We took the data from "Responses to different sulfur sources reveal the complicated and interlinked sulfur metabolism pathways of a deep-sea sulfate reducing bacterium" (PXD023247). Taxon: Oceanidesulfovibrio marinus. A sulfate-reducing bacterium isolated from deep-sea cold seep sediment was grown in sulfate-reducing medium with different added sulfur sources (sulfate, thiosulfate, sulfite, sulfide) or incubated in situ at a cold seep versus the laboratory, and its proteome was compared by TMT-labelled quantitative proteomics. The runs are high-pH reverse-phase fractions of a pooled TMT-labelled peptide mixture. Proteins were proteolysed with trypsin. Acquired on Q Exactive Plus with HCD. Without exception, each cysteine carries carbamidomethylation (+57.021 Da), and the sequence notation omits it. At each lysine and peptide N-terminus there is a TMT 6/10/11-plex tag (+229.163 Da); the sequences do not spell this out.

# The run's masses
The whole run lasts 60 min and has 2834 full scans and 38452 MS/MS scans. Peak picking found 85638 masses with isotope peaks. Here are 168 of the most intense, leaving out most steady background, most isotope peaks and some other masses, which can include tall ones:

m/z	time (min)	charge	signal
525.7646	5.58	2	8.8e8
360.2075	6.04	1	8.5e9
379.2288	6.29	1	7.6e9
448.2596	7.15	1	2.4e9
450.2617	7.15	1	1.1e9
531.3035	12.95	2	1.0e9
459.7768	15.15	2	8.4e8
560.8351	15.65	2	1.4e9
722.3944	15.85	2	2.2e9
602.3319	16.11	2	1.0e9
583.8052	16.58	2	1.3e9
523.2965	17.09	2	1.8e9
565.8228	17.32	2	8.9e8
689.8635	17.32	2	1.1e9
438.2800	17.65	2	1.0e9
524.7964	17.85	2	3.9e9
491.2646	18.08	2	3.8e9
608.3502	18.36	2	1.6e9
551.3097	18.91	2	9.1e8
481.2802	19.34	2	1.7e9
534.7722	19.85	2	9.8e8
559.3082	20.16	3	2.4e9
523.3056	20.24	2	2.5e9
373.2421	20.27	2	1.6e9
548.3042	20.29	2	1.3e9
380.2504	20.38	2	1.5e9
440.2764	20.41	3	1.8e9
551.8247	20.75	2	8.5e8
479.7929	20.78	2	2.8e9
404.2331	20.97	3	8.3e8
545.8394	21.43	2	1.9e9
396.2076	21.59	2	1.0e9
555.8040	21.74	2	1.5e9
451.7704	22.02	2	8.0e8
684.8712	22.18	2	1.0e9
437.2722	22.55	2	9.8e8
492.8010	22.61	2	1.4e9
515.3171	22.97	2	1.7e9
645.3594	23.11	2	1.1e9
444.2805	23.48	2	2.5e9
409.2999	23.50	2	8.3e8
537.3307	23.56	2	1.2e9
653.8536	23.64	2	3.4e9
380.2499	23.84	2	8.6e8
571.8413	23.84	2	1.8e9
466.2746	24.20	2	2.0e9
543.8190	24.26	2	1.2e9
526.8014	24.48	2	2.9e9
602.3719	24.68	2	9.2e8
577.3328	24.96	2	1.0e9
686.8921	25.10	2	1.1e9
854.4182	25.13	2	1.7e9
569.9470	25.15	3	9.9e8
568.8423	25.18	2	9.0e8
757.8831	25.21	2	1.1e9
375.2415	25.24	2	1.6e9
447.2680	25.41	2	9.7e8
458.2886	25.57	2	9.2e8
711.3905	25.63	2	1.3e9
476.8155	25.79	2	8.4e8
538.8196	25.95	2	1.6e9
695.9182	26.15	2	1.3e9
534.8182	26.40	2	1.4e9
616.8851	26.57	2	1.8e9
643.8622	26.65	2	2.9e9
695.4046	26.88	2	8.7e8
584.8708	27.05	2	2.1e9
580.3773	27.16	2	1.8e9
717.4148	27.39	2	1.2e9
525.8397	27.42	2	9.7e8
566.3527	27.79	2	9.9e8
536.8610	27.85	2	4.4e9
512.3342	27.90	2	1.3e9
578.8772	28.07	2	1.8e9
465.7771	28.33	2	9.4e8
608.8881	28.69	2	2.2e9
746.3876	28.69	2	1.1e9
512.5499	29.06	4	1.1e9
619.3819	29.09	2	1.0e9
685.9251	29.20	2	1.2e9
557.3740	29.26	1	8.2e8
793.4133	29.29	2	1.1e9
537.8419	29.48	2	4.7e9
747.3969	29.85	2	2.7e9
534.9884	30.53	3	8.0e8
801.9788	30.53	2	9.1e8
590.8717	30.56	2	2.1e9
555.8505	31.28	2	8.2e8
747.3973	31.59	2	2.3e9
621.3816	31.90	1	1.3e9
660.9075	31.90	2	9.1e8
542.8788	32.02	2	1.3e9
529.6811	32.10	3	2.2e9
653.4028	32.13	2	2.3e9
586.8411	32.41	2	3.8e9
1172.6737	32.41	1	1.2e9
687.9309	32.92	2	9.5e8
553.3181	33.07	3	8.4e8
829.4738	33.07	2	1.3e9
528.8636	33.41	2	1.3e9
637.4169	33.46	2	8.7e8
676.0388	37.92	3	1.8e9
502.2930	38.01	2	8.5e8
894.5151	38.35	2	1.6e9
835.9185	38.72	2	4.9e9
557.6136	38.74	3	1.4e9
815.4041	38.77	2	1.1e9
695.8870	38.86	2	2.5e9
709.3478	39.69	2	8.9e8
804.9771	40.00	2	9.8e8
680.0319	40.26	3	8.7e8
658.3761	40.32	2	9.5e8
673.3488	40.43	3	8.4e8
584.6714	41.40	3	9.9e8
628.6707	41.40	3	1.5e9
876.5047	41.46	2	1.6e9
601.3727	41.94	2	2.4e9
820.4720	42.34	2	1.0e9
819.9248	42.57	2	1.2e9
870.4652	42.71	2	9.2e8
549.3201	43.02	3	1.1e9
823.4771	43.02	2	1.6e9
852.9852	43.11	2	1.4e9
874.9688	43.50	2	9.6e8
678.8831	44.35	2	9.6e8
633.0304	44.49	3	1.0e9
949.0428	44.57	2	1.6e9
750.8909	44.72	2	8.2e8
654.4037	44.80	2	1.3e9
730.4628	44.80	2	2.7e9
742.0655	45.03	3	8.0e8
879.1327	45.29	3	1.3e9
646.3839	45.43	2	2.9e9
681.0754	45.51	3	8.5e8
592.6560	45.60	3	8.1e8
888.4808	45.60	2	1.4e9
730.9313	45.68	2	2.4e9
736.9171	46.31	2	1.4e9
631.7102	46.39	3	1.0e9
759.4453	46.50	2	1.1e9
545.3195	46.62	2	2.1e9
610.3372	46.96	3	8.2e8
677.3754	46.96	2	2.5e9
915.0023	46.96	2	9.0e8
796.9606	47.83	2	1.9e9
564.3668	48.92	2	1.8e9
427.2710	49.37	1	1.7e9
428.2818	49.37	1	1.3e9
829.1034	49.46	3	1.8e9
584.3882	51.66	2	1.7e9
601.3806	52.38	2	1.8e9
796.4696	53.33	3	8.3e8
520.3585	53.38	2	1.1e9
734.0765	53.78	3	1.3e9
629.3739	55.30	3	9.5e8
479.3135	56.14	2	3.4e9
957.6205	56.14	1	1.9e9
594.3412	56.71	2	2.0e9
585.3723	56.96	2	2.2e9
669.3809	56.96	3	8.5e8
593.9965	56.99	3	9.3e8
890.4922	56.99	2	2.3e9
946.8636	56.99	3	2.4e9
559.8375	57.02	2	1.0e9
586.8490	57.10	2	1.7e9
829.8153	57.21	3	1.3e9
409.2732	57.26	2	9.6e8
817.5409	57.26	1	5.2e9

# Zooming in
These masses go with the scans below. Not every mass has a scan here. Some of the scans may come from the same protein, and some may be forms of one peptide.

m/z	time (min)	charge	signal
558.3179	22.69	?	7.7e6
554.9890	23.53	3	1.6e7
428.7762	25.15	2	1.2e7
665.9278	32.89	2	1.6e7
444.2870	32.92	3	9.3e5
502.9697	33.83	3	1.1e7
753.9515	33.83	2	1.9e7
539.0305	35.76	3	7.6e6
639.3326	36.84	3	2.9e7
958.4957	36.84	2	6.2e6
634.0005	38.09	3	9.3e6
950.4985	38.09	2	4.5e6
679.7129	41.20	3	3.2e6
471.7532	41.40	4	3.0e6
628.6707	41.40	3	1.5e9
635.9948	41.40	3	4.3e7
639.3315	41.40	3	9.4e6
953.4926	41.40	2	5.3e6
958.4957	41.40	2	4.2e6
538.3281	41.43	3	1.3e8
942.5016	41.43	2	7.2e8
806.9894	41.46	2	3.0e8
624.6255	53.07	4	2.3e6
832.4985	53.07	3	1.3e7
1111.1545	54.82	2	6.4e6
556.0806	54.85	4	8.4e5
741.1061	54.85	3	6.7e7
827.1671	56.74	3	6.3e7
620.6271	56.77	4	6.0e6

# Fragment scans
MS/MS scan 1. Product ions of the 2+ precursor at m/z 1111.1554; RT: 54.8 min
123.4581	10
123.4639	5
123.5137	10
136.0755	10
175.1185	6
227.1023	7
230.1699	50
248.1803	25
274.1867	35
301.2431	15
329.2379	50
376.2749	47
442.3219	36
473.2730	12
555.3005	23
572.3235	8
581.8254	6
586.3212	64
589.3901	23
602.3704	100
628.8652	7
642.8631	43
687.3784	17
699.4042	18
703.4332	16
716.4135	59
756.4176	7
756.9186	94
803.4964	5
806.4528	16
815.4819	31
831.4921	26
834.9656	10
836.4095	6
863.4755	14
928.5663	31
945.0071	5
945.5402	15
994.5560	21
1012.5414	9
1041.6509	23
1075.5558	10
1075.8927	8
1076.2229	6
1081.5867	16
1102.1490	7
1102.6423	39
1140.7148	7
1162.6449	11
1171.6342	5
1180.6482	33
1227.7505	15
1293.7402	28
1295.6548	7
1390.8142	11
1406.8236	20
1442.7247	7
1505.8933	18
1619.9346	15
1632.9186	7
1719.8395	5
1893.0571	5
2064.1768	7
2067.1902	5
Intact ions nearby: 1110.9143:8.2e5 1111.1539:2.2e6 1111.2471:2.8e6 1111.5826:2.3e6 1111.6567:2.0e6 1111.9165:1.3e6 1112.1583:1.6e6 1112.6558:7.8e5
Best match: VLFNQYSVIIVNPEK
P(correct): 0.99
Protein: Tungsten ABC transporter substrate-binding protein (DQK91_04890, A0A6P1ZKL6)
Fragment ions:
ion	m/z
imm(Y)	136.0755
PE internal	227.1023
intact tag	230.1699
a1	301.2431
b1	329.2379
y1	376.2749
b2	442.3219
b3	589.3901
y3	602.3704
b4	703.4332
y4	716.4135
a5	803.4964
y5	815.4819
b5	831.4921
y6	928.5663
b6	994.5560
y7	1041.6509
b7	1081.5867
p-H2O++	1102.1490
p-NH3++	1102.6423
y8	1140.7148
b8-H2O	1162.6449
b8	1180.6482
y9	1227.7505
b9	1293.7402
y10	1390.8142
b10	1406.8236
b11	1505.8933
b12	1619.9346
y12	1632.9186
y14	1893.0571

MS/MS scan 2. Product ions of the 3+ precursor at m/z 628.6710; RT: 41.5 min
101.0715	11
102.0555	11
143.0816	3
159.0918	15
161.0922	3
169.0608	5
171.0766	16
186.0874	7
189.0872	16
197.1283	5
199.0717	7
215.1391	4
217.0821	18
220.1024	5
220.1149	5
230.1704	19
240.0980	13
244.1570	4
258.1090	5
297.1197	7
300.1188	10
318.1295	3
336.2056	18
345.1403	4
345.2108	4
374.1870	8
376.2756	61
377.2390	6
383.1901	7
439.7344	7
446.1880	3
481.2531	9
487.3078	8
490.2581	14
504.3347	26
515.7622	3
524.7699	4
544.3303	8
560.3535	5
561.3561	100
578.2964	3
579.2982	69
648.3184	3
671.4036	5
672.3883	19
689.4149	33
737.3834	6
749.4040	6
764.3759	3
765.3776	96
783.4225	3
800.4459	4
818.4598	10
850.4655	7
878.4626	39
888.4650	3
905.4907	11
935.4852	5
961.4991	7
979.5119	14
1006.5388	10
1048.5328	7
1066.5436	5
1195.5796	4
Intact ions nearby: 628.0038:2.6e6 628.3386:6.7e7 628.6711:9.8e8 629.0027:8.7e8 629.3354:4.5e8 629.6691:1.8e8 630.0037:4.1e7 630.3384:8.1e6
Best match: FSDWITSEQGQK
P(correct): 0.99
Protein: Tungsten ABC transporter substrate-binding protein (DQK91_04890, A0A6P1ZKL6)
Fragment ions:
ion	m/z
imm(Q)	101.0715
imm(E)	102.0555
imm(W)	159.0918
TS-CO internal	161.0922
TS-H2O internal	171.0766
QG internal	186.0874
TS internal	189.0872
IT-H2O internal	197.1283
SE-H2O internal	199.0717
IT internal	215.1391
SE internal	217.0821
intact tag	230.1704
EQ-H2O internal	240.0980
y2-NH3++	244.1570
EQ internal	258.1090
TSE-H2O internal	300.1188
TSE internal	318.1295
SEQ internal	345.1403
y4++	345.2108
y1	376.2756
b1	377.2390
TSEQ internal	446.1880
y2-NH3	487.3078
y2	504.3347
y3-NH3	544.3303
y3	561.3561
b3	579.2982
y4-H2O	671.4036
y4-NH3	672.3883
y4	689.4149
a4	737.3834
b4	765.3776
y5-H2O	800.4459
y5	818.4598
a5	850.4655
b5	878.4626
y6-NH3	888.4650
y6	905.4907
b6-H2O	961.4991
b6	979.5119
y7	1006.5388
b7-H2O	1048.5328
b7	1066.5436
b8	1195.5796

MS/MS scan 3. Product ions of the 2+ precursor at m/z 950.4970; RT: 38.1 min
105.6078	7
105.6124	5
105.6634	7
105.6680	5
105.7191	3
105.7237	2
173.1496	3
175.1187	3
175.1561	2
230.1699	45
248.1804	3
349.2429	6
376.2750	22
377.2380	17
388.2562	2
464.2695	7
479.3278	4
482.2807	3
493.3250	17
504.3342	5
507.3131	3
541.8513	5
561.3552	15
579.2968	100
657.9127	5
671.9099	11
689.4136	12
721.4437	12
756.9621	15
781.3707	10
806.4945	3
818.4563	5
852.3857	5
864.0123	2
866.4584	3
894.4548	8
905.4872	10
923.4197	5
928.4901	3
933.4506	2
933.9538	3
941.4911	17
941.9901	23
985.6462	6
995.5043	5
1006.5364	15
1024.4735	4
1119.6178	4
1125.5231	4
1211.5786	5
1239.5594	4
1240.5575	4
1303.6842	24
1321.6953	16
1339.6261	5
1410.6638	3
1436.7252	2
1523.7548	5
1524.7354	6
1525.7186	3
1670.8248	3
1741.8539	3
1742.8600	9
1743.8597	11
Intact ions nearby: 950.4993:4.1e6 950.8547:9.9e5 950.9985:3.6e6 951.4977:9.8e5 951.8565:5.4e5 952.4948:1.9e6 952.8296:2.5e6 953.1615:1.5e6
Relative to scan 2, the neutral mass is about 15.99 Da heavier. Recurring here: that scan's b3, y1, y2, y3, y4, y5, y6 and y7. Moved by the same mass: scan 2's b4 to 781.3707, b5 to 894.4548, b6 to 995.5043, b8 to 1211.5786.
Best match: FSDW[Oxidation]ITSEQGQK
P(correct): 0.90
Protein: Tungsten ABC transporter substrate-binding protein (DQK91_04890, A0A6P1ZKL6)
Fragment ions:
ion	m/z
intact tag	230.1699
a1	349.2429
y1	376.2750
b1	377.2380
b2	464.2695
y2	504.3342
y3	561.3552
b3	579.2968
y4	689.4136
b4	781.3707
y5	818.4563
a5	866.4584
b5	894.4548
y6	905.4872
p-H2O++	941.4911
p-NH3++	941.9901
b6	995.5043
y7	1006.5364
y8	1119.6178
b8	1211.5786
y9-H2O	1303.6842
y9	1321.6953
b9	1339.6261
y10	1436.7252
y11	1523.7548

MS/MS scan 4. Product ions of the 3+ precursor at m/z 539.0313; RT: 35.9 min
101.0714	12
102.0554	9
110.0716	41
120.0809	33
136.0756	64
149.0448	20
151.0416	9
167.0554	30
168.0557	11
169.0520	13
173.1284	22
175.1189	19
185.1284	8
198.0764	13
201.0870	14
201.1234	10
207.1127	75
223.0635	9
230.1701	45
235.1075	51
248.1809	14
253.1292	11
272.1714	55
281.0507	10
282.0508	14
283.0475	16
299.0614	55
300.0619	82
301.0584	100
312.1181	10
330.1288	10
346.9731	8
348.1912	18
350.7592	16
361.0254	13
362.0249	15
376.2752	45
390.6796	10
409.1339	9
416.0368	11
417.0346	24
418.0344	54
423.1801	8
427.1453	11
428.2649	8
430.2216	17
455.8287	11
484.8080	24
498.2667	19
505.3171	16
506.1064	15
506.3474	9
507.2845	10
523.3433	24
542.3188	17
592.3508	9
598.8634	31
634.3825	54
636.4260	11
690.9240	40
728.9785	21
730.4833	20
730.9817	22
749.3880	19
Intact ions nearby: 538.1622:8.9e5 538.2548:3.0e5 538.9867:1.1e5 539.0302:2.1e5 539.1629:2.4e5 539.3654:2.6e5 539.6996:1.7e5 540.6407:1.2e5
Best match: LKPLISEK
P(correct): 0.65
Protein: Large ribosomal subunit protein uL23 (rplW, A0A6P1ZCS1), if the peptide is right
Fragment ions:
ion	m/z
imm(E)	102.0554
intact tag	230.1701
b2++	350.7592
y1	376.2752
b4++	455.8287
y2	505.3171
y3	592.3508

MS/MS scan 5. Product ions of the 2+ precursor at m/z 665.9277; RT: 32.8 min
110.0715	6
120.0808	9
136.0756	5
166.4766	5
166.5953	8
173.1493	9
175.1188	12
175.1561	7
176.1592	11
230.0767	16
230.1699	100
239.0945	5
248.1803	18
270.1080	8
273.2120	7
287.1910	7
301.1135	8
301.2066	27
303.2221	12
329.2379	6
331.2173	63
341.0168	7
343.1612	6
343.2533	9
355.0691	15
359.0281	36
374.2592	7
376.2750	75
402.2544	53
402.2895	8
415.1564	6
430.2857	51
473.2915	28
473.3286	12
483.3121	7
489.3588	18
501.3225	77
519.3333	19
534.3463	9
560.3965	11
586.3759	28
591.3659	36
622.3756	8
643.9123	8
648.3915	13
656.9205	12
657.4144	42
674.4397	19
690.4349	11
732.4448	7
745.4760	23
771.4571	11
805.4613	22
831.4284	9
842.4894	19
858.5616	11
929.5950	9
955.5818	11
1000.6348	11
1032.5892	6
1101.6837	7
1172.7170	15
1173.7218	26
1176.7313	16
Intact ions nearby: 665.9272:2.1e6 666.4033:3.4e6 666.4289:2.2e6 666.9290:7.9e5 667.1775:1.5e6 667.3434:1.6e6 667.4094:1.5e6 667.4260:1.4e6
Best match: TAALANAIK
P(correct): 0.99
Protein: Glycine betaine ABC transporter substrate-binding protein (E8L03_01720, A0ABX6NBV0)
Fragment ions:
ion	m/z
intact tag	230.1699
a1	303.2221
b1	331.2173
a2	374.2592
y1	376.2750
b2	402.2544
b3	473.2915
y2	489.3588
y3	560.3965
b4	586.3759
p-H2O++	656.9205
b5	657.4144
y4	674.4397
y5	745.4760
b6	771.4571
b7	842.4894
y6	858.5616
y7	929.5950
b8	955.5818
y8	1000.6348

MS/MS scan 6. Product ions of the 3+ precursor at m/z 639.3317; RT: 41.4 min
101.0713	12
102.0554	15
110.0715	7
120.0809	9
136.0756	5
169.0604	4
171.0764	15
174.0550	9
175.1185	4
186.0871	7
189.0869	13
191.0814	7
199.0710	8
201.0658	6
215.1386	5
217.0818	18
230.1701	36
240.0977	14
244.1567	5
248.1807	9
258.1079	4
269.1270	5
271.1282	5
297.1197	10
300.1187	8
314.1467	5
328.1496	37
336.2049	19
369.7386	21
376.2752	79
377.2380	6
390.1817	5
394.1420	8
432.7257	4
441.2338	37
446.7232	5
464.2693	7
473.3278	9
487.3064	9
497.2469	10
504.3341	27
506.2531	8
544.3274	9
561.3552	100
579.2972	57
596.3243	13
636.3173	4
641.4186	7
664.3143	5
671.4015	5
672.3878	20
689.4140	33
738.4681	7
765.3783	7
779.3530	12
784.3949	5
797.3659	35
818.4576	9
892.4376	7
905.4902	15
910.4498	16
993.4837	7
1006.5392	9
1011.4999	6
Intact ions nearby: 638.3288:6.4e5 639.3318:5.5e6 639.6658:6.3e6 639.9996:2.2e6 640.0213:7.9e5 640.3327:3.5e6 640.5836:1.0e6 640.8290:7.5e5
Compared with scan 2, this peptide measures about 31.98 Da heavier. Shared peaks include scan 2's b3, y1, y2, y3, y4, y5, y6 and y7. Shifted by that mass: that scan's b4 to 797.3659, b5 to 910.4498, b6 to 1011.4999.
Best match: FSDW[Dioxidation]ITSEQGQK
P(correct): 0.90
Protein: Tungsten ABC transporter substrate-binding protein (DQK91_04890, A0A6P1ZKL6)
Fragment ions:
ion	m/z
imm(Q)	101.0713
imm(E)	102.0554
imm(F)	120.0809
TS-H2O internal	171.0764
QG internal	186.0871
TS internal	189.0869
SE-H2O internal	199.0710
IT internal	215.1386
SE internal	217.0818
intact tag	230.1701
EQ-H2O internal	240.0977
y2-NH3++	244.1567
EQ internal	258.1079
QGQ internal	314.1467
y1	376.2752
b1	377.2380
b2	464.2693
y2-NH3	487.3064
y2	504.3341
y3-NH3	544.3274
y3	561.3552
b3	579.2972
y4-H2O	671.4015
y4-NH3	672.3878
y4	689.4140
b4-H2O	779.3530
b4	797.3659
y5	818.4576
b5-H2O	892.4376
y6	905.4902
b5	910.4498
b6-H2O	993.4837
y7	1006.5392
b6	1011.4999

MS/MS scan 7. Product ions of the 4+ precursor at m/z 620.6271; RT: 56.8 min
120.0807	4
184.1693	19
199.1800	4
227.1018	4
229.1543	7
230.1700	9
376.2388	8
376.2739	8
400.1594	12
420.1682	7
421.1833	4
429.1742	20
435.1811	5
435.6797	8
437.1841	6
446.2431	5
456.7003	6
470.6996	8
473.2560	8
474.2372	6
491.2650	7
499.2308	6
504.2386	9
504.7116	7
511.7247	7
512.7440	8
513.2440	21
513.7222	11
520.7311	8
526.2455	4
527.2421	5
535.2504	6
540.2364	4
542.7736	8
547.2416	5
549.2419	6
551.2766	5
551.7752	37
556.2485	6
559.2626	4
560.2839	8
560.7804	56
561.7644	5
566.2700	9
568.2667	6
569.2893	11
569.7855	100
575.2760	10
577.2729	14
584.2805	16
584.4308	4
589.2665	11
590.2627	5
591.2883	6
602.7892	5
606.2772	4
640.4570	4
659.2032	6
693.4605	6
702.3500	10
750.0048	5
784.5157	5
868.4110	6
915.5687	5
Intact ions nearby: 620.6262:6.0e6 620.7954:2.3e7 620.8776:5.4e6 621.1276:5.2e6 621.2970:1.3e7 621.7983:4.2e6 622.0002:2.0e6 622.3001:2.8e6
Best match: MDYTQILLKPLISEK
P(correct): 0.90
Protein: Large ribosomal subunit protein uL23 (rplW, A0A6P1ZCS1)
Fragment ions:
ion	m/z
intact tag	230.1700
y1	376.2739
y8++	693.4605
y9++	750.0048
b5	868.4110
y6	915.5687

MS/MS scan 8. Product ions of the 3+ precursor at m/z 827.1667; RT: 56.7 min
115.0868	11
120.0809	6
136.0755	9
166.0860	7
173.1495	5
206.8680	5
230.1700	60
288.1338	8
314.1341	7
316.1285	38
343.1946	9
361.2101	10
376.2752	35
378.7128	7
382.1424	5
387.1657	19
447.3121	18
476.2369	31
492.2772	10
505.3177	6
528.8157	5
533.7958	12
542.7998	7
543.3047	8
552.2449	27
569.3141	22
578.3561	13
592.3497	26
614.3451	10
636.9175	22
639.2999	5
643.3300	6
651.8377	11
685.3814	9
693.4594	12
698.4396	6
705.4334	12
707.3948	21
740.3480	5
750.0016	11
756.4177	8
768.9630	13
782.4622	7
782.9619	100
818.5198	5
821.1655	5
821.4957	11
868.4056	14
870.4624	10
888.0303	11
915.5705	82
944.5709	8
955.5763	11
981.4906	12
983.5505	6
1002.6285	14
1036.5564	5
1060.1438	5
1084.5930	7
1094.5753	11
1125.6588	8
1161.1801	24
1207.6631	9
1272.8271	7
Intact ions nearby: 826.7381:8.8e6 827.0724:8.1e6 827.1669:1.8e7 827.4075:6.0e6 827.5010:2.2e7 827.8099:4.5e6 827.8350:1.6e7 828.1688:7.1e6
The same neutral mass as scan 7, at another charge and at about the same time. Shared peaks include that scan's b5, y1, y6, y8++ and y9++.
Best match: MDYTQILLKPLISEK
P(correct): 0.99
Protein: Large ribosomal subunit protein uL23 (rplW, A0A6P1ZCS1)
Fragment ions:
ion	m/z
imm(Y)	136.0755
intact tag	230.1700
TQI internal	343.1946
b1	361.2101
y1	376.2752
b2	476.2369
y2	505.3177
y3	592.3497
y7++	636.9175
b3	639.2999
y8++	693.4594
y4	705.4334
b4	740.3480
y9++	750.0016
b9++	782.9619
y5	818.5198
p-H2O+++	821.1655
p-NH3+++	821.4957
b5	868.4056
b11++	888.0303
y6	915.5705
b12++	944.5709
b6	981.4906
y13++	1002.6285
y14++	1060.1438
b7	1094.5753
b8	1207.6631
y7	1272.8271

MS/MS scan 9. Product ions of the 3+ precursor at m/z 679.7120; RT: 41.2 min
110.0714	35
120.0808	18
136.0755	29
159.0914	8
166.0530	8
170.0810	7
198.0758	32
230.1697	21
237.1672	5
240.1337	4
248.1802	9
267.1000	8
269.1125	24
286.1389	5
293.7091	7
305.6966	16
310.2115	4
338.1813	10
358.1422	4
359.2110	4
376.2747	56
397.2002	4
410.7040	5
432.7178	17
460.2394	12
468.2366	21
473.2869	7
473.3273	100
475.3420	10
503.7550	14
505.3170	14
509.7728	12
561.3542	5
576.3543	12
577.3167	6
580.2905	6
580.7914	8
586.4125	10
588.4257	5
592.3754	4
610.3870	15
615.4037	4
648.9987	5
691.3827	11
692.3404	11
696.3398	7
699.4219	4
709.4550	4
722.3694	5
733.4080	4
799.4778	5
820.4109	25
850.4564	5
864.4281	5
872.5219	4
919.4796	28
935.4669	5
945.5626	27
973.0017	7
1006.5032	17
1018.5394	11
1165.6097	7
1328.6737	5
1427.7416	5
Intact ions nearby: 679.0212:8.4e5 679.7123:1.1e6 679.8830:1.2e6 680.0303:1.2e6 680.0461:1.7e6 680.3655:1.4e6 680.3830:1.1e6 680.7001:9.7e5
Best match: EFAN[Deamidated]QVVFYVHPK
P(correct): 0.98
Protein: Large ribosomal subunit protein uL23 (rplW, A0A6P1ZCS1)
Fragment ions:
ion	m/z
imm(H)	110.0714
imm(F)	120.0808
imm(Y)	136.0755
intact tag	230.1697
y2++	237.1672
y3++	305.6966
b1	359.2110
y1	376.2747
y2	473.3273
b3	577.3167
y3-H2O	592.3754
y3	610.3870
b4	692.3404
y4	709.4550
b5	820.4109
y5	872.5219
b6	919.4796
b7	1018.5394
b8	1165.6097
b9	1328.6737
b10	1427.7416

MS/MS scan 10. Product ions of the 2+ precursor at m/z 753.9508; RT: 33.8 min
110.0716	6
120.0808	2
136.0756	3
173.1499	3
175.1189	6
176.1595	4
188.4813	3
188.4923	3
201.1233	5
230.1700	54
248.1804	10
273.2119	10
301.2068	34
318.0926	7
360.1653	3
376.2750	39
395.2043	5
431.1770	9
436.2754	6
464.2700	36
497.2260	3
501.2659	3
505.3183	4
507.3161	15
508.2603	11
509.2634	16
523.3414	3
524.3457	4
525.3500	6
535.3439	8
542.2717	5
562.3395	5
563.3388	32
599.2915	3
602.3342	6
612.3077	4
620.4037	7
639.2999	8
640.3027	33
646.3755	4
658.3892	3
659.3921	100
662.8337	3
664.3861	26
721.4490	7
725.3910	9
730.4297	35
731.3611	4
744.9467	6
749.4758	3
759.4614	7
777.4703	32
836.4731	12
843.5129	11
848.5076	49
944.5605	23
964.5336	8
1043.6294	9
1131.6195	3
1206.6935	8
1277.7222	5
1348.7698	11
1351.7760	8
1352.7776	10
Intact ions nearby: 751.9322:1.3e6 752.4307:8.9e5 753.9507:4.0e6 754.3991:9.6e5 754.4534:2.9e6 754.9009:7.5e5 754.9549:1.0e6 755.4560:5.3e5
Best match: AYVTLAPGEK
P(correct): 0.99
Protein: Large ribosomal subunit protein uL23 (rplW, A0A6P1ZCS1)
Fragment ions:
ion	m/z
imm(Y)	136.0756
VT internal	201.1233
intact tag	230.1700
a1	273.2119
b1	301.2068
y1	376.2750
a2	436.2754
b2	464.2700
y2	505.3183
a3	535.3439
y3	562.3395
b3	563.3388
b4-H2O	646.3755
y4	659.3921
b4	664.3861
y5	730.4297
p-H2O++	744.9467
a5	749.4758
b5-H2O	759.4614
b5	777.4703
y6	843.5129
b6	848.5076
y7	944.5605
y8	1043.6294
b9	1131.6195
y9	1206.6935

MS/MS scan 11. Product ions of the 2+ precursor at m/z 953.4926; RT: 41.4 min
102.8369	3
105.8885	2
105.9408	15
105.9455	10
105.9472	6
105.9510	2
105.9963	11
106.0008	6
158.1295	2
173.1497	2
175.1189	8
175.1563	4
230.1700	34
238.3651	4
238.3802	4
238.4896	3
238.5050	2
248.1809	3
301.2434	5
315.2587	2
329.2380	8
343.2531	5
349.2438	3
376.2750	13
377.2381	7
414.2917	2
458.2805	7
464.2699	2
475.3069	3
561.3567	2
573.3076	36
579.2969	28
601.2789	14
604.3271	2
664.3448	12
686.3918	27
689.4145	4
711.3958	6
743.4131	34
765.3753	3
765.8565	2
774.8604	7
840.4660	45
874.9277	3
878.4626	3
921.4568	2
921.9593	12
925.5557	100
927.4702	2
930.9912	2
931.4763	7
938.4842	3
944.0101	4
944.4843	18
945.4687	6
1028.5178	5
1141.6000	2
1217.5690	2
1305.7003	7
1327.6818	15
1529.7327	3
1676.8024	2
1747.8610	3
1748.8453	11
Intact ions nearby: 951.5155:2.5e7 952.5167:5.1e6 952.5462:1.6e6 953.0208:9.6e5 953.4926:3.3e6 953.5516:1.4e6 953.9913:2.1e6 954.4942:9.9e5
Relative to scan 2, this peptide measures about 21.98 Da heavier. The peaks in common include scan 2's b1, b3, b4, b5, y1, y3 and y4. Moved by the same mass: that scan's b8 to 1217.5690, y6 to 927.4702, y7 to 1028.5178.
Best match: FSDWITSEQGQK and a sodium ion in place of a proton (+21.982 Da), position not fixed by the fragments
P(correct): 0.90
Protein: Tungsten ABC transporter substrate-binding protein (DQK91_04890, A0A6P1ZKL6)
Fragment ions:
ion	m/z
intact tag	230.1700
a1	349.2438
y1	376.2750
b1	377.2381
b2	464.2699
y3	561.3567
b3	579.2969
y9++	664.3448
y4	689.4145
b4	765.3753
b5	878.4626
y6	927.4702
p-H2O++	944.4843
y7	1028.5178
y8	1141.6000
b8	1217.5690
y9	1327.6818
y11	1529.7327

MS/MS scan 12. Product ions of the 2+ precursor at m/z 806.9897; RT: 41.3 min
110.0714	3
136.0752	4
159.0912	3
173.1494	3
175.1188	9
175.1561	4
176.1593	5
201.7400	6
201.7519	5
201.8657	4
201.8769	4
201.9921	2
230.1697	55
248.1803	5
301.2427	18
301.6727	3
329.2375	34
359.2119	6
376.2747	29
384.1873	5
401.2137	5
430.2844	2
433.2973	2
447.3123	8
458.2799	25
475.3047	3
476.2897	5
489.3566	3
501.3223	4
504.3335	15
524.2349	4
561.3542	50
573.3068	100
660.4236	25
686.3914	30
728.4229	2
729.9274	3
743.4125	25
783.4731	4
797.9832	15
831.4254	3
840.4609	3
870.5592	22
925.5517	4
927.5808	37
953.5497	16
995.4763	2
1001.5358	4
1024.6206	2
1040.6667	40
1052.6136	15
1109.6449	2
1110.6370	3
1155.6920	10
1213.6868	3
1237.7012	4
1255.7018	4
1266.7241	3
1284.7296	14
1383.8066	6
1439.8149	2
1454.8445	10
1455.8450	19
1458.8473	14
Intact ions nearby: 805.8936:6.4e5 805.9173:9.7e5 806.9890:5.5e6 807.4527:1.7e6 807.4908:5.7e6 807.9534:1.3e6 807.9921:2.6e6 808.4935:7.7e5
Best match: VEDLGPIVGGAK
P(correct): 0.99
Protein: Glycine betaine ABC transporter substrate-binding protein (E8L03_01720, A0ABX6NBV0)
Fragment ions:
ion	m/z
intact tag	230.1697
a1	301.2427
b1	329.2375
y1	376.2747
a2	430.2844
y2	447.3123
b2	458.2799
y3	504.3335
y4	561.3542
b3	573.3068
y5	660.4236
b4	686.3914
b5	743.4125
p-H2O++	797.9832
b6	840.4609
y7	870.5592
a7	925.5517
y8	927.5808
b7	953.5497
a8	1024.6206
y9	1040.6667
b8	1052.6136
b9	1109.6449
y10	1155.6920
b11	1237.7012
y11-H2O	1266.7241
y11	1284.7296

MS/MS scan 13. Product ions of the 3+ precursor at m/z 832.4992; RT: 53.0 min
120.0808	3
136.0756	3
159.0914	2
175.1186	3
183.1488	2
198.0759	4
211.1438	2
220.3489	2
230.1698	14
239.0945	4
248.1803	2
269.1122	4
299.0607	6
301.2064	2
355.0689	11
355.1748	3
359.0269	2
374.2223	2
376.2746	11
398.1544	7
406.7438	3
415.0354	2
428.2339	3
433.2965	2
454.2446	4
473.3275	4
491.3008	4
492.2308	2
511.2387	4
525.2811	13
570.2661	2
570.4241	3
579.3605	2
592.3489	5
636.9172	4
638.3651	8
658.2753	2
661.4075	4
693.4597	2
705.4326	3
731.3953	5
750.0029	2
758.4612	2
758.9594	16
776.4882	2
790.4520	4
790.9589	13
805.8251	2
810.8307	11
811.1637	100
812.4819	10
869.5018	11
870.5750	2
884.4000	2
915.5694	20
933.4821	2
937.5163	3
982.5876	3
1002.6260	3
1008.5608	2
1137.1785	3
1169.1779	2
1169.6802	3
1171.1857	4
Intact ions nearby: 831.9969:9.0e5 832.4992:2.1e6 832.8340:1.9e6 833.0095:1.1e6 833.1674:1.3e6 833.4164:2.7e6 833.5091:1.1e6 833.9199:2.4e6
Compared with scan 7, this peptide measures about 16.00 Da heavier. The peaks in common include scan 7's y1, y6, y8++ and y9++. Shifted by that mass: that scan's b5 to 884.4000.
Best match: M[Oxidation]DYTQILLKPLISEK
P(correct): 0.99
Protein: Large ribosomal subunit protein uL23 (rplW, A0A6P1ZCS1)
Fragment ions:
ion	m/z
imm(Y)	136.0756
intact tag	230.1698
y1	376.2746
b2-CH4SO	428.2339
b2	492.2308
y3	592.3489
y7++	636.9172
y8++	693.4597
y4	705.4326
y9++	750.0029
b9++	790.9589
p-CH4SO+++	811.1637
y11++	870.5750
b5	884.4000
y6	915.5694
b6-CH4SO	933.4821
y13++	1002.6260

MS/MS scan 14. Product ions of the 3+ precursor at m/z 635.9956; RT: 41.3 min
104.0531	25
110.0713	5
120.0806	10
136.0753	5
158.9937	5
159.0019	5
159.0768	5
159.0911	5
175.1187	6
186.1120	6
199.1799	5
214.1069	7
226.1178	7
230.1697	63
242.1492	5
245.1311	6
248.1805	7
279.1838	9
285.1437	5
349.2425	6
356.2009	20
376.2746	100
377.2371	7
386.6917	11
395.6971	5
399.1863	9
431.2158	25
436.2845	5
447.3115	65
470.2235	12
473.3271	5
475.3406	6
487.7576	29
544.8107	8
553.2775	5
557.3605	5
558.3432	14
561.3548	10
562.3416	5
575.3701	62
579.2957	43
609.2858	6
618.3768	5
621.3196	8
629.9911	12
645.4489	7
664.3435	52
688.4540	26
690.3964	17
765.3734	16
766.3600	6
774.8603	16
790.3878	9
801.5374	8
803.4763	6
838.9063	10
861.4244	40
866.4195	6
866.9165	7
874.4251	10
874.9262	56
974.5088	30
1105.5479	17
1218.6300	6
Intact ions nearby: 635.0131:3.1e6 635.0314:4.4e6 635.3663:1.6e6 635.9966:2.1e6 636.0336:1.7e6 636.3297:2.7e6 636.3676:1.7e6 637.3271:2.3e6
Best match: FSDWITSEQGQK, carrying a sodium ion in place of a proton (+21.982 Da) at an undetermined site
P(correct): 0.30
Protein: Tungsten ABC transporter substrate-binding protein (DQK91_04890, A0A6P1ZKL6), if the peptide is right
Fragment ions:
ion	m/z
imm(F)	120.0806
imm(W)	159.0911
intact tag	230.1697
a1	349.2425
y1	376.2746
b1	377.2371
y3	561.3548
b3	579.2957
p-H2O+++	629.9911
y9++	664.3435
b4	765.3734

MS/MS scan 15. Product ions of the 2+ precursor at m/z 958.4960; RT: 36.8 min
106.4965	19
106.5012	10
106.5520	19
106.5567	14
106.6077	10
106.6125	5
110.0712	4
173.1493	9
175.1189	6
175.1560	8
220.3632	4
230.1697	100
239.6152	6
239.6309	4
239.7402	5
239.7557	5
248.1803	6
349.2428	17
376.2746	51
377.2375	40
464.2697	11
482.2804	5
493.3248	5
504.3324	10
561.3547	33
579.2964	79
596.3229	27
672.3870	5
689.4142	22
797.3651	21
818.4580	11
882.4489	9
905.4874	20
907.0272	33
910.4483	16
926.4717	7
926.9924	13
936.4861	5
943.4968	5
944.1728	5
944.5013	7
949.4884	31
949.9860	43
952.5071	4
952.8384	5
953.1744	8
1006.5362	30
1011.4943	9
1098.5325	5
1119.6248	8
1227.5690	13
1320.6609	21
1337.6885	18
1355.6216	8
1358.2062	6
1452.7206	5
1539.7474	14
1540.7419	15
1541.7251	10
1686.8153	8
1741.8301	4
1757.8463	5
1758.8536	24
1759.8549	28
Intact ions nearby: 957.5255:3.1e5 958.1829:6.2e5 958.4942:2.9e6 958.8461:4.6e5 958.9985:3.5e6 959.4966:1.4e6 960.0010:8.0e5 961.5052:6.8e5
The same neutral mass as scan 6, at another charge, but 5 min earlier. Shared peaks include scan 6's b6, y1, y2, y3, y4, y5, y6 and y7.
Best match: FSDW[Dioxidation]ITSEQGQK
P(correct): 0.90
Protein: Tungsten ABC transporter substrate-binding protein (DQK91_04890, A0A6P1ZKL6)
Fragment ions:
ion	m/z
intact tag	230.1697
a1	349.2428
y1	376.2746
b1	377.2375
b2	464.2697
y2	504.3324
y3	561.3547
b3	579.2964
y4-NH3	672.3870
y4	689.4142
b4	797.3651
y5	818.4580
a5	882.4489
y6	905.4874
b5	910.4483
p-H2O++	949.4884
p-NH3++	949.9860
y7	1006.5362
b6	1011.4943
b7	1098.5325
y8	1119.6248
b8	1227.5690
y9-NH3	1320.6609
y9	1337.6885
b9	1355.6216
y10	1452.7206
y11	1539.7474
y11 isotope	1540.7419

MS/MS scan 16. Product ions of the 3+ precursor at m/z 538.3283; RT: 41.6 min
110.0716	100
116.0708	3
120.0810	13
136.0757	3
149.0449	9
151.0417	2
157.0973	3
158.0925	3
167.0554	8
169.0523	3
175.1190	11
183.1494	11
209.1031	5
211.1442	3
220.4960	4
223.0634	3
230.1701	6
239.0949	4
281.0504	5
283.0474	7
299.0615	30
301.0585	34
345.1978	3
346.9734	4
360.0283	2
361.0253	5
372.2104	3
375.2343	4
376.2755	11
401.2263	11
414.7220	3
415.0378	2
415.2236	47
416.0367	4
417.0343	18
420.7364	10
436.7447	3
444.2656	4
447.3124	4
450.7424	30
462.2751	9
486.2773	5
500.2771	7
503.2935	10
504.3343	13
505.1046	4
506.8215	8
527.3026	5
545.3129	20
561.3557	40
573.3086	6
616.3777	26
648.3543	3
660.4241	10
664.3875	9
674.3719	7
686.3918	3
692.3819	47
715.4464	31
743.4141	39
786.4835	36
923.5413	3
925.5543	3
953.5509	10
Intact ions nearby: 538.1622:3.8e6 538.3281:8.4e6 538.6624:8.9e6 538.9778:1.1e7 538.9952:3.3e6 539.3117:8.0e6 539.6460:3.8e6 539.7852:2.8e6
Same neutral mass as scan 12, at another charge and at about the same time. Recurring here: that scan's b4, b5, b7, y1, y2, y3, y4 and y5.
Best match: VEDLGPIVGGAK
P(correct): 0.99
Protein: Glycine betaine ABC transporter substrate-binding protein (E8L03_01720, A0ABX6NBV0)
Fragment ions:
ion	m/z
intact tag	230.1701
y1	376.2755
y2	447.3124
y3	504.3343
a3	545.3129
y4	561.3557
b3	573.3086
y5	660.4241
b4	686.3918
b5	743.4141
a7	925.5543
b7	953.5509
Looks chimeric with: DVTFHAVLQSLR, charge 3, m/z 538.98; its peaks: y1 175.1190, y3 375.2343, b2 444.2656, y4 503.2935, y5 616.3777, b4 692.3819, y6 715.4464, y7 786.4835, y8 923.5413

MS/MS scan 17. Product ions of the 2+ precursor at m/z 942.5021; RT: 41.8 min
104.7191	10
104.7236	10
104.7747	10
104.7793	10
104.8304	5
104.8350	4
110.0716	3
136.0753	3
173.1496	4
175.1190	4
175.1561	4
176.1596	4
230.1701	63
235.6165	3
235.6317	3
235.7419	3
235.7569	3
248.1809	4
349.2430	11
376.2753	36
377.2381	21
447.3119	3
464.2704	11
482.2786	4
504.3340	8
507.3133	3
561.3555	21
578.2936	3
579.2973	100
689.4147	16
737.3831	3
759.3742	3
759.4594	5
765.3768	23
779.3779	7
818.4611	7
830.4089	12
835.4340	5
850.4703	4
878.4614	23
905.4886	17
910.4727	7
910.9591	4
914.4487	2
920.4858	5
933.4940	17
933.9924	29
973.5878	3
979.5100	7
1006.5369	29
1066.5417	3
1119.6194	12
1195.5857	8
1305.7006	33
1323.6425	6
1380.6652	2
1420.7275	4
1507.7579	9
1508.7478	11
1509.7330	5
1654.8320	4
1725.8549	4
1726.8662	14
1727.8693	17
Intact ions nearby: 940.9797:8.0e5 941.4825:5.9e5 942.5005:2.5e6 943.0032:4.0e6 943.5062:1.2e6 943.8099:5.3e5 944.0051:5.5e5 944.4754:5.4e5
Same neutral mass as scan 2, in a different charge state and at about the same time. Recurring here: that scan's b8, y1, y2, y3, y4, y5, y6 and y7.
Best match: FSDWITSEQGQK
P(correct): 0.99
Protein: Tungsten ABC transporter substrate-binding protein (DQK91_04890, A0A6P1ZKL6)
Fragment ions:
ion	m/z
intact tag	230.1701
a1	349.2430
y1	376.2753
b1	377.2381
b2	464.2704
y2	504.3340
y3	561.3555
b3	579.2973
y4	689.4147
a4	737.3831
b4	765.3768
y5	818.4611
a5	850.4703
b5	878.4614
y6	905.4886
p-H2O++	933.4940
p-NH3++	933.9924
b6	979.5100
y7	1006.5369
b7	1066.5417
y8	1119.6194
b8	1195.5857
y9	1305.7006
b9	1323.6425
b10	1380.6652
y10	1420.7275
y11	1507.7579

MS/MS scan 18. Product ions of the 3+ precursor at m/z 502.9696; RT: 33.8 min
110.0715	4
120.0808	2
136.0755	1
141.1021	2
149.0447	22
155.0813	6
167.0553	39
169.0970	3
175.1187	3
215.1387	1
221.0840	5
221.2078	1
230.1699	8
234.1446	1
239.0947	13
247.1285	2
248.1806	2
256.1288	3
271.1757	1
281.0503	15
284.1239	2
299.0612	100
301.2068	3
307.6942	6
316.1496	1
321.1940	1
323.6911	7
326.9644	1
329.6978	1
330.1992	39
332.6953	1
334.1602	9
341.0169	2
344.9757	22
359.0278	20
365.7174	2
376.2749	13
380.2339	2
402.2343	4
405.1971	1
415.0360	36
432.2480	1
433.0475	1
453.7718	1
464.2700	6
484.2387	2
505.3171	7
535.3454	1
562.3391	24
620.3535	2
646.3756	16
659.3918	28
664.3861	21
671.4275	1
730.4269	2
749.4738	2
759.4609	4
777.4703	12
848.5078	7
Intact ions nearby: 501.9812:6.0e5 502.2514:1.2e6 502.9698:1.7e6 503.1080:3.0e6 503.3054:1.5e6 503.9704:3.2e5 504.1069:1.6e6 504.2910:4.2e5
The same neutral mass as scan 10, in a different charge state and at about the same time. Recurring here: that scan's b4, b5, b6, y1, y2, y3, y4 and y5.
Best match: AYVTLAPGEK
P(correct): 0.99
Protein: Large ribosomal subunit protein uL23 (rplW, A0A6P1ZCS1)
Fragment ions:
ion	m/z
imm(Y)	136.0755
intact tag	230.1699
PGE internal	284.1239
b1	301.2068
y4-H2O++	321.1940
y4++	330.1992
y5++	365.7174
y1	376.2749
b2	464.2700
y2	505.3171
a3	535.3454
y3	562.3391
b4-H2O	646.3756
y4	659.3918
b4	664.3861
y5	730.4269
a5	749.4738
b5-H2O	759.4609
b5	777.4703
b6	848.5078

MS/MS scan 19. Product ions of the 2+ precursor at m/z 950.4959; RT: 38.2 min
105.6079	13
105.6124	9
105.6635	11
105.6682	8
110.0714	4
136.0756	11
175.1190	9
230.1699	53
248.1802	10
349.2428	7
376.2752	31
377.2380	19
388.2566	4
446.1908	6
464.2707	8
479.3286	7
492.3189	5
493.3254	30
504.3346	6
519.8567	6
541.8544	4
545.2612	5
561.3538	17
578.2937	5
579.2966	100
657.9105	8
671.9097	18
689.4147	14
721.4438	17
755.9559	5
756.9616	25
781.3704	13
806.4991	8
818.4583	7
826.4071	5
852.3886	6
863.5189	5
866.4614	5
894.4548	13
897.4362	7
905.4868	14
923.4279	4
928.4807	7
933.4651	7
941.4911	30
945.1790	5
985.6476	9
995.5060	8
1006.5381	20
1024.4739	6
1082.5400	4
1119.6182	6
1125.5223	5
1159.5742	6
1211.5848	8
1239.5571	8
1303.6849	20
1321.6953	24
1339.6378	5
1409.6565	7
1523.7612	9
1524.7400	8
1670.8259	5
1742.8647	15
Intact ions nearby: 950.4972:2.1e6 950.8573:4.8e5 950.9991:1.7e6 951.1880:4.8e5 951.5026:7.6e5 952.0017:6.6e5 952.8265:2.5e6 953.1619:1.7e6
Same precursor as scan 3 and at about the same time. Shared peaks include that scan's y3, y4, y5, y6, y7, y8, y9 and y11.
Best match: FSDW[Oxidation]ITSEQGQK
P(correct): 0.90
Protein: Tungsten ABC transporter substrate-binding protein (DQK91_04890, A0A6P1ZKL6)
Fragment ions:
ion	m/z
intact tag	230.1699
a1	349.2428
y1	376.2752
b1	377.2380
TSEQ internal	446.1908
b2	464.2707
y2	504.3346
y3	561.3538
b3	579.2966
y4	689.4147
b4	781.3704
y5	818.4583
a5	866.4614
b5	894.4548
y6	905.4868
p-H2O++	941.4911
b6	995.5060
y7	1006.5381
b7	1082.5400
y8	1119.6182
b8	1211.5848
y9-H2O	1303.6849
y9	1321.6953
b9	1339.6378
y11	1523.7612

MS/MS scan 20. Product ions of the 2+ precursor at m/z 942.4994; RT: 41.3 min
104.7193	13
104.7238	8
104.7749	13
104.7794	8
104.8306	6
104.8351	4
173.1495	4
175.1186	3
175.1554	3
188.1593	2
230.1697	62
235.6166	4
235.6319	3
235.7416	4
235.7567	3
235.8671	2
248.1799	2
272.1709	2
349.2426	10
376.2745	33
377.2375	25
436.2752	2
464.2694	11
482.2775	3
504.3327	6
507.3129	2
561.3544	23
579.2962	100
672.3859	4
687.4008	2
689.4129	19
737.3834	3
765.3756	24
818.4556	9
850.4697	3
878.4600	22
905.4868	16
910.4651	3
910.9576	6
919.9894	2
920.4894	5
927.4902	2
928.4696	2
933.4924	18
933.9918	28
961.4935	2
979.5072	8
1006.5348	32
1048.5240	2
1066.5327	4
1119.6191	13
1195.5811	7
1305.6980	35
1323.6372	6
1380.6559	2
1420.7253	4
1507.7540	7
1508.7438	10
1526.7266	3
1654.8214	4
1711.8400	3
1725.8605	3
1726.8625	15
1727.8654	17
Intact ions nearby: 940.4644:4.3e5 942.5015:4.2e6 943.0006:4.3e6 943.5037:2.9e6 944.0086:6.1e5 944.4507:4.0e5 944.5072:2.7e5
The same precursor as scan 17. Recurring here: that scan's y4, y5, y6, y7, y8, y9, y10 and y11.
Best match: FSDWITSEQGQK
P(correct): 0.99
Protein: Tungsten ABC transporter substrate-binding protein (DQK91_04890, A0A6P1ZKL6)
Fragment ions:
ion	m/z
intact tag	230.1697
a1	349.2426
y1	376.2745
b1	377.2375
a2	436.2752
b2	464.2694
y2	504.3327
y3	561.3544
b3	579.2962
y4-NH3	672.3859
y4	689.4129
a4	737.3834
b4	765.3756
y5	818.4556
a5	850.4697
b5	878.4600
y6	905.4868
p-H2O++	933.4924
p-NH3++	933.9918
b6-H2O	961.4935
b6	979.5072
y7	1006.5348
b7-H2O	1048.5240
b7	1066.5327
y8	1119.6191
b8	1195.5811
y9	1305.6980
b9	1323.6372
b10	1380.6559
y10	1420.7253
y11	1507.7540

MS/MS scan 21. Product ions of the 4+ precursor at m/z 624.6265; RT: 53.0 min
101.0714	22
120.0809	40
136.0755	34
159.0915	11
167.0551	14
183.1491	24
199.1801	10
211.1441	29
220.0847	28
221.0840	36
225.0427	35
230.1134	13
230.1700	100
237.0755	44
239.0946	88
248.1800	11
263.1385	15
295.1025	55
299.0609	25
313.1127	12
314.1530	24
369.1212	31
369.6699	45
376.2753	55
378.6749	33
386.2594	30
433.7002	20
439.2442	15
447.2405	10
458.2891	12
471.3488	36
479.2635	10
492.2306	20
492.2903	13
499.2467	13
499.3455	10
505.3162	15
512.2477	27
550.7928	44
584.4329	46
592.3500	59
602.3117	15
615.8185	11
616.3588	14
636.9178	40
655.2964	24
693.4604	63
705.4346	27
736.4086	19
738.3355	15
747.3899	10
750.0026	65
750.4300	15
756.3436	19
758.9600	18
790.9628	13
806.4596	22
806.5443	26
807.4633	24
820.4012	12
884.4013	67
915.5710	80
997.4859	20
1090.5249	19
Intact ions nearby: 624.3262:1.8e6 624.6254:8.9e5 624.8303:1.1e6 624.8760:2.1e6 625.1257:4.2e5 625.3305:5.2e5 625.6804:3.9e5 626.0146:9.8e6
The same neutral mass as scan 13, at another charge and at about the same time. Recurring here: scan 13's b9++, y1, y3, y4, y6, y7++, y8++ and y9++.
Best match: M[Oxidation]DYTQILLKPLISEK
P(correct): 0.99
Protein: Large ribosomal subunit protein uL23 (rplW, A0A6P1ZCS1)
Fragment ions:
ion	m/z
imm(Q)	101.0714
imm(Y)	136.0755
intact tag	230.1700
y1	376.2753
y6++	458.2891
b2	492.2306
y2	505.3162
LLK internal	584.4329
y3	592.3500
y7++	636.9178
b3	655.2964
y8++	693.4604
y4	705.4346
b4-H2O	738.3355
y9++	750.0026
b4	756.3436
b9++	790.9628
y10++	806.5443
b5-CH4SO	820.4012
b5	884.4013
y6	915.5710
b6	997.4859

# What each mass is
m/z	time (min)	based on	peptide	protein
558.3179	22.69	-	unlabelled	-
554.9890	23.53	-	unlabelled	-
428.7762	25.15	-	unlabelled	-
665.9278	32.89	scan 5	TAALANAIK	Glycine betaine ABC transporter substrate-binding protein (A0ABX6NBV0)
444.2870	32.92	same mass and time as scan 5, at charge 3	TAALANAIK	Glycine betaine ABC transporter substrate-binding protein (A0ABX6NBV0)
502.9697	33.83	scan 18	AYVTLAPGEK	rplW
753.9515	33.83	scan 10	AYVTLAPGEK	rplW
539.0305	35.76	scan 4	LKPLISEK (uncertain)	rplW, if the peptide is right
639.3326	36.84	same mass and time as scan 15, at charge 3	FSDW[Dioxidation]ITSEQGQK	Tungsten ABC transporter substrate-binding protein (A0A6P1ZKL6)
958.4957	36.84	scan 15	FSDW[Dioxidation]ITSEQGQK	Tungsten ABC transporter substrate-binding protein (A0A6P1ZKL6)
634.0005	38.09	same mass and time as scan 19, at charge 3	FSDW[Oxidation]ITSEQGQK	Tungsten ABC transporter substrate-binding protein (A0A6P1ZKL6)
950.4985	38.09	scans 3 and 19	FSDW[Oxidation]ITSEQGQK	Tungsten ABC transporter substrate-binding protein (A0A6P1ZKL6)
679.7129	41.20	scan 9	EFAN[Deamidated]QVVFYVHPK	rplW
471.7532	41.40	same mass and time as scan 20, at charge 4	FSDWITSEQGQK	Tungsten ABC transporter substrate-binding protein (A0A6P1ZKL6)
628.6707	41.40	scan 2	FSDWITSEQGQK	Tungsten ABC transporter substrate-binding protein (A0A6P1ZKL6)
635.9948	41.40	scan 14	FSDWITSEQGQK and a sodium ion in place of a proton (+21.982 Da), position not fixed by the fragments (only a guess)	Tungsten ABC transporter substrate-binding protein (A0A6P1ZKL6), if the peptide is right
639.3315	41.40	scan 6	FSDW[Dioxidation]ITSEQGQK	Tungsten ABC transporter substrate-binding protein (A0A6P1ZKL6)
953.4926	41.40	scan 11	FSDWITSEQGQK with a sodium ion in place of a proton (+21.982 Da) (unlocalised)	Tungsten ABC transporter substrate-binding protein (A0A6P1ZKL6)
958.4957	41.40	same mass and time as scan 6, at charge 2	FSDW[Dioxidation]ITSEQGQK	Tungsten ABC transporter substrate-binding protein (A0A6P1ZKL6)
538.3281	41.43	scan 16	VEDLGPIVGGAK	Glycine betaine ABC transporter substrate-binding protein (A0ABX6NBV0)
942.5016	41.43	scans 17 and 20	FSDWITSEQGQK	Tungsten ABC transporter substrate-binding protein (A0A6P1ZKL6)
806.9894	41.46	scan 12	VEDLGPIVGGAK	Glycine betaine ABC transporter substrate-binding protein (A0ABX6NBV0)
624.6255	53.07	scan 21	M[Oxidation]DYTQILLKPLISEK	rplW
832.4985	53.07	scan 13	M[Oxidation]DYTQILLKPLISEK	rplW
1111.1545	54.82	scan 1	VLFNQYSVIIVNPEK	Tungsten ABC transporter substrate-binding protein (A0A6P1ZKL6)
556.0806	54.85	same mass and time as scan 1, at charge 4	VLFNQYSVIIVNPEK	Tungsten ABC transporter substrate-binding protein (A0A6P1ZKL6)
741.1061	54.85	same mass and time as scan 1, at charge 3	VLFNQYSVIIVNPEK	Tungsten ABC transporter substrate-binding protein (A0A6P1ZKL6)
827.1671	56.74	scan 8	MDYTQILLKPLISEK	rplW
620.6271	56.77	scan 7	MDYTQILLKPLISEK	rplW

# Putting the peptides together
- Scans 1, 2, 3, 6, 11, 15, 17, 19 and 20: 2 peptides of Tungsten ABC transporter substrate-binding protein (DQK91_04890, A0A6P1ZKL6). These scans cover residues 219-233 and 245-256 of its 274 residues. Scan 14 may belong here too.
- Scans 5, 12 and 16: 2 peptides of Glycine betaine ABC transporter substrate-binding protein (E8L03_01720, A0ABX6NBV0). These scans cover residues 100-111 and 175-183 of its 286 residues.
- Scans 7, 8, 9, 10, 13, 18 and 21: 3 peptides of Large ribosomal subunit protein uL23 (rplW, A0A6P1ZCS1). These scans cover residues 1-15, 21-33 and 80-89 of its 96 residues. Scan 4 may belong here too.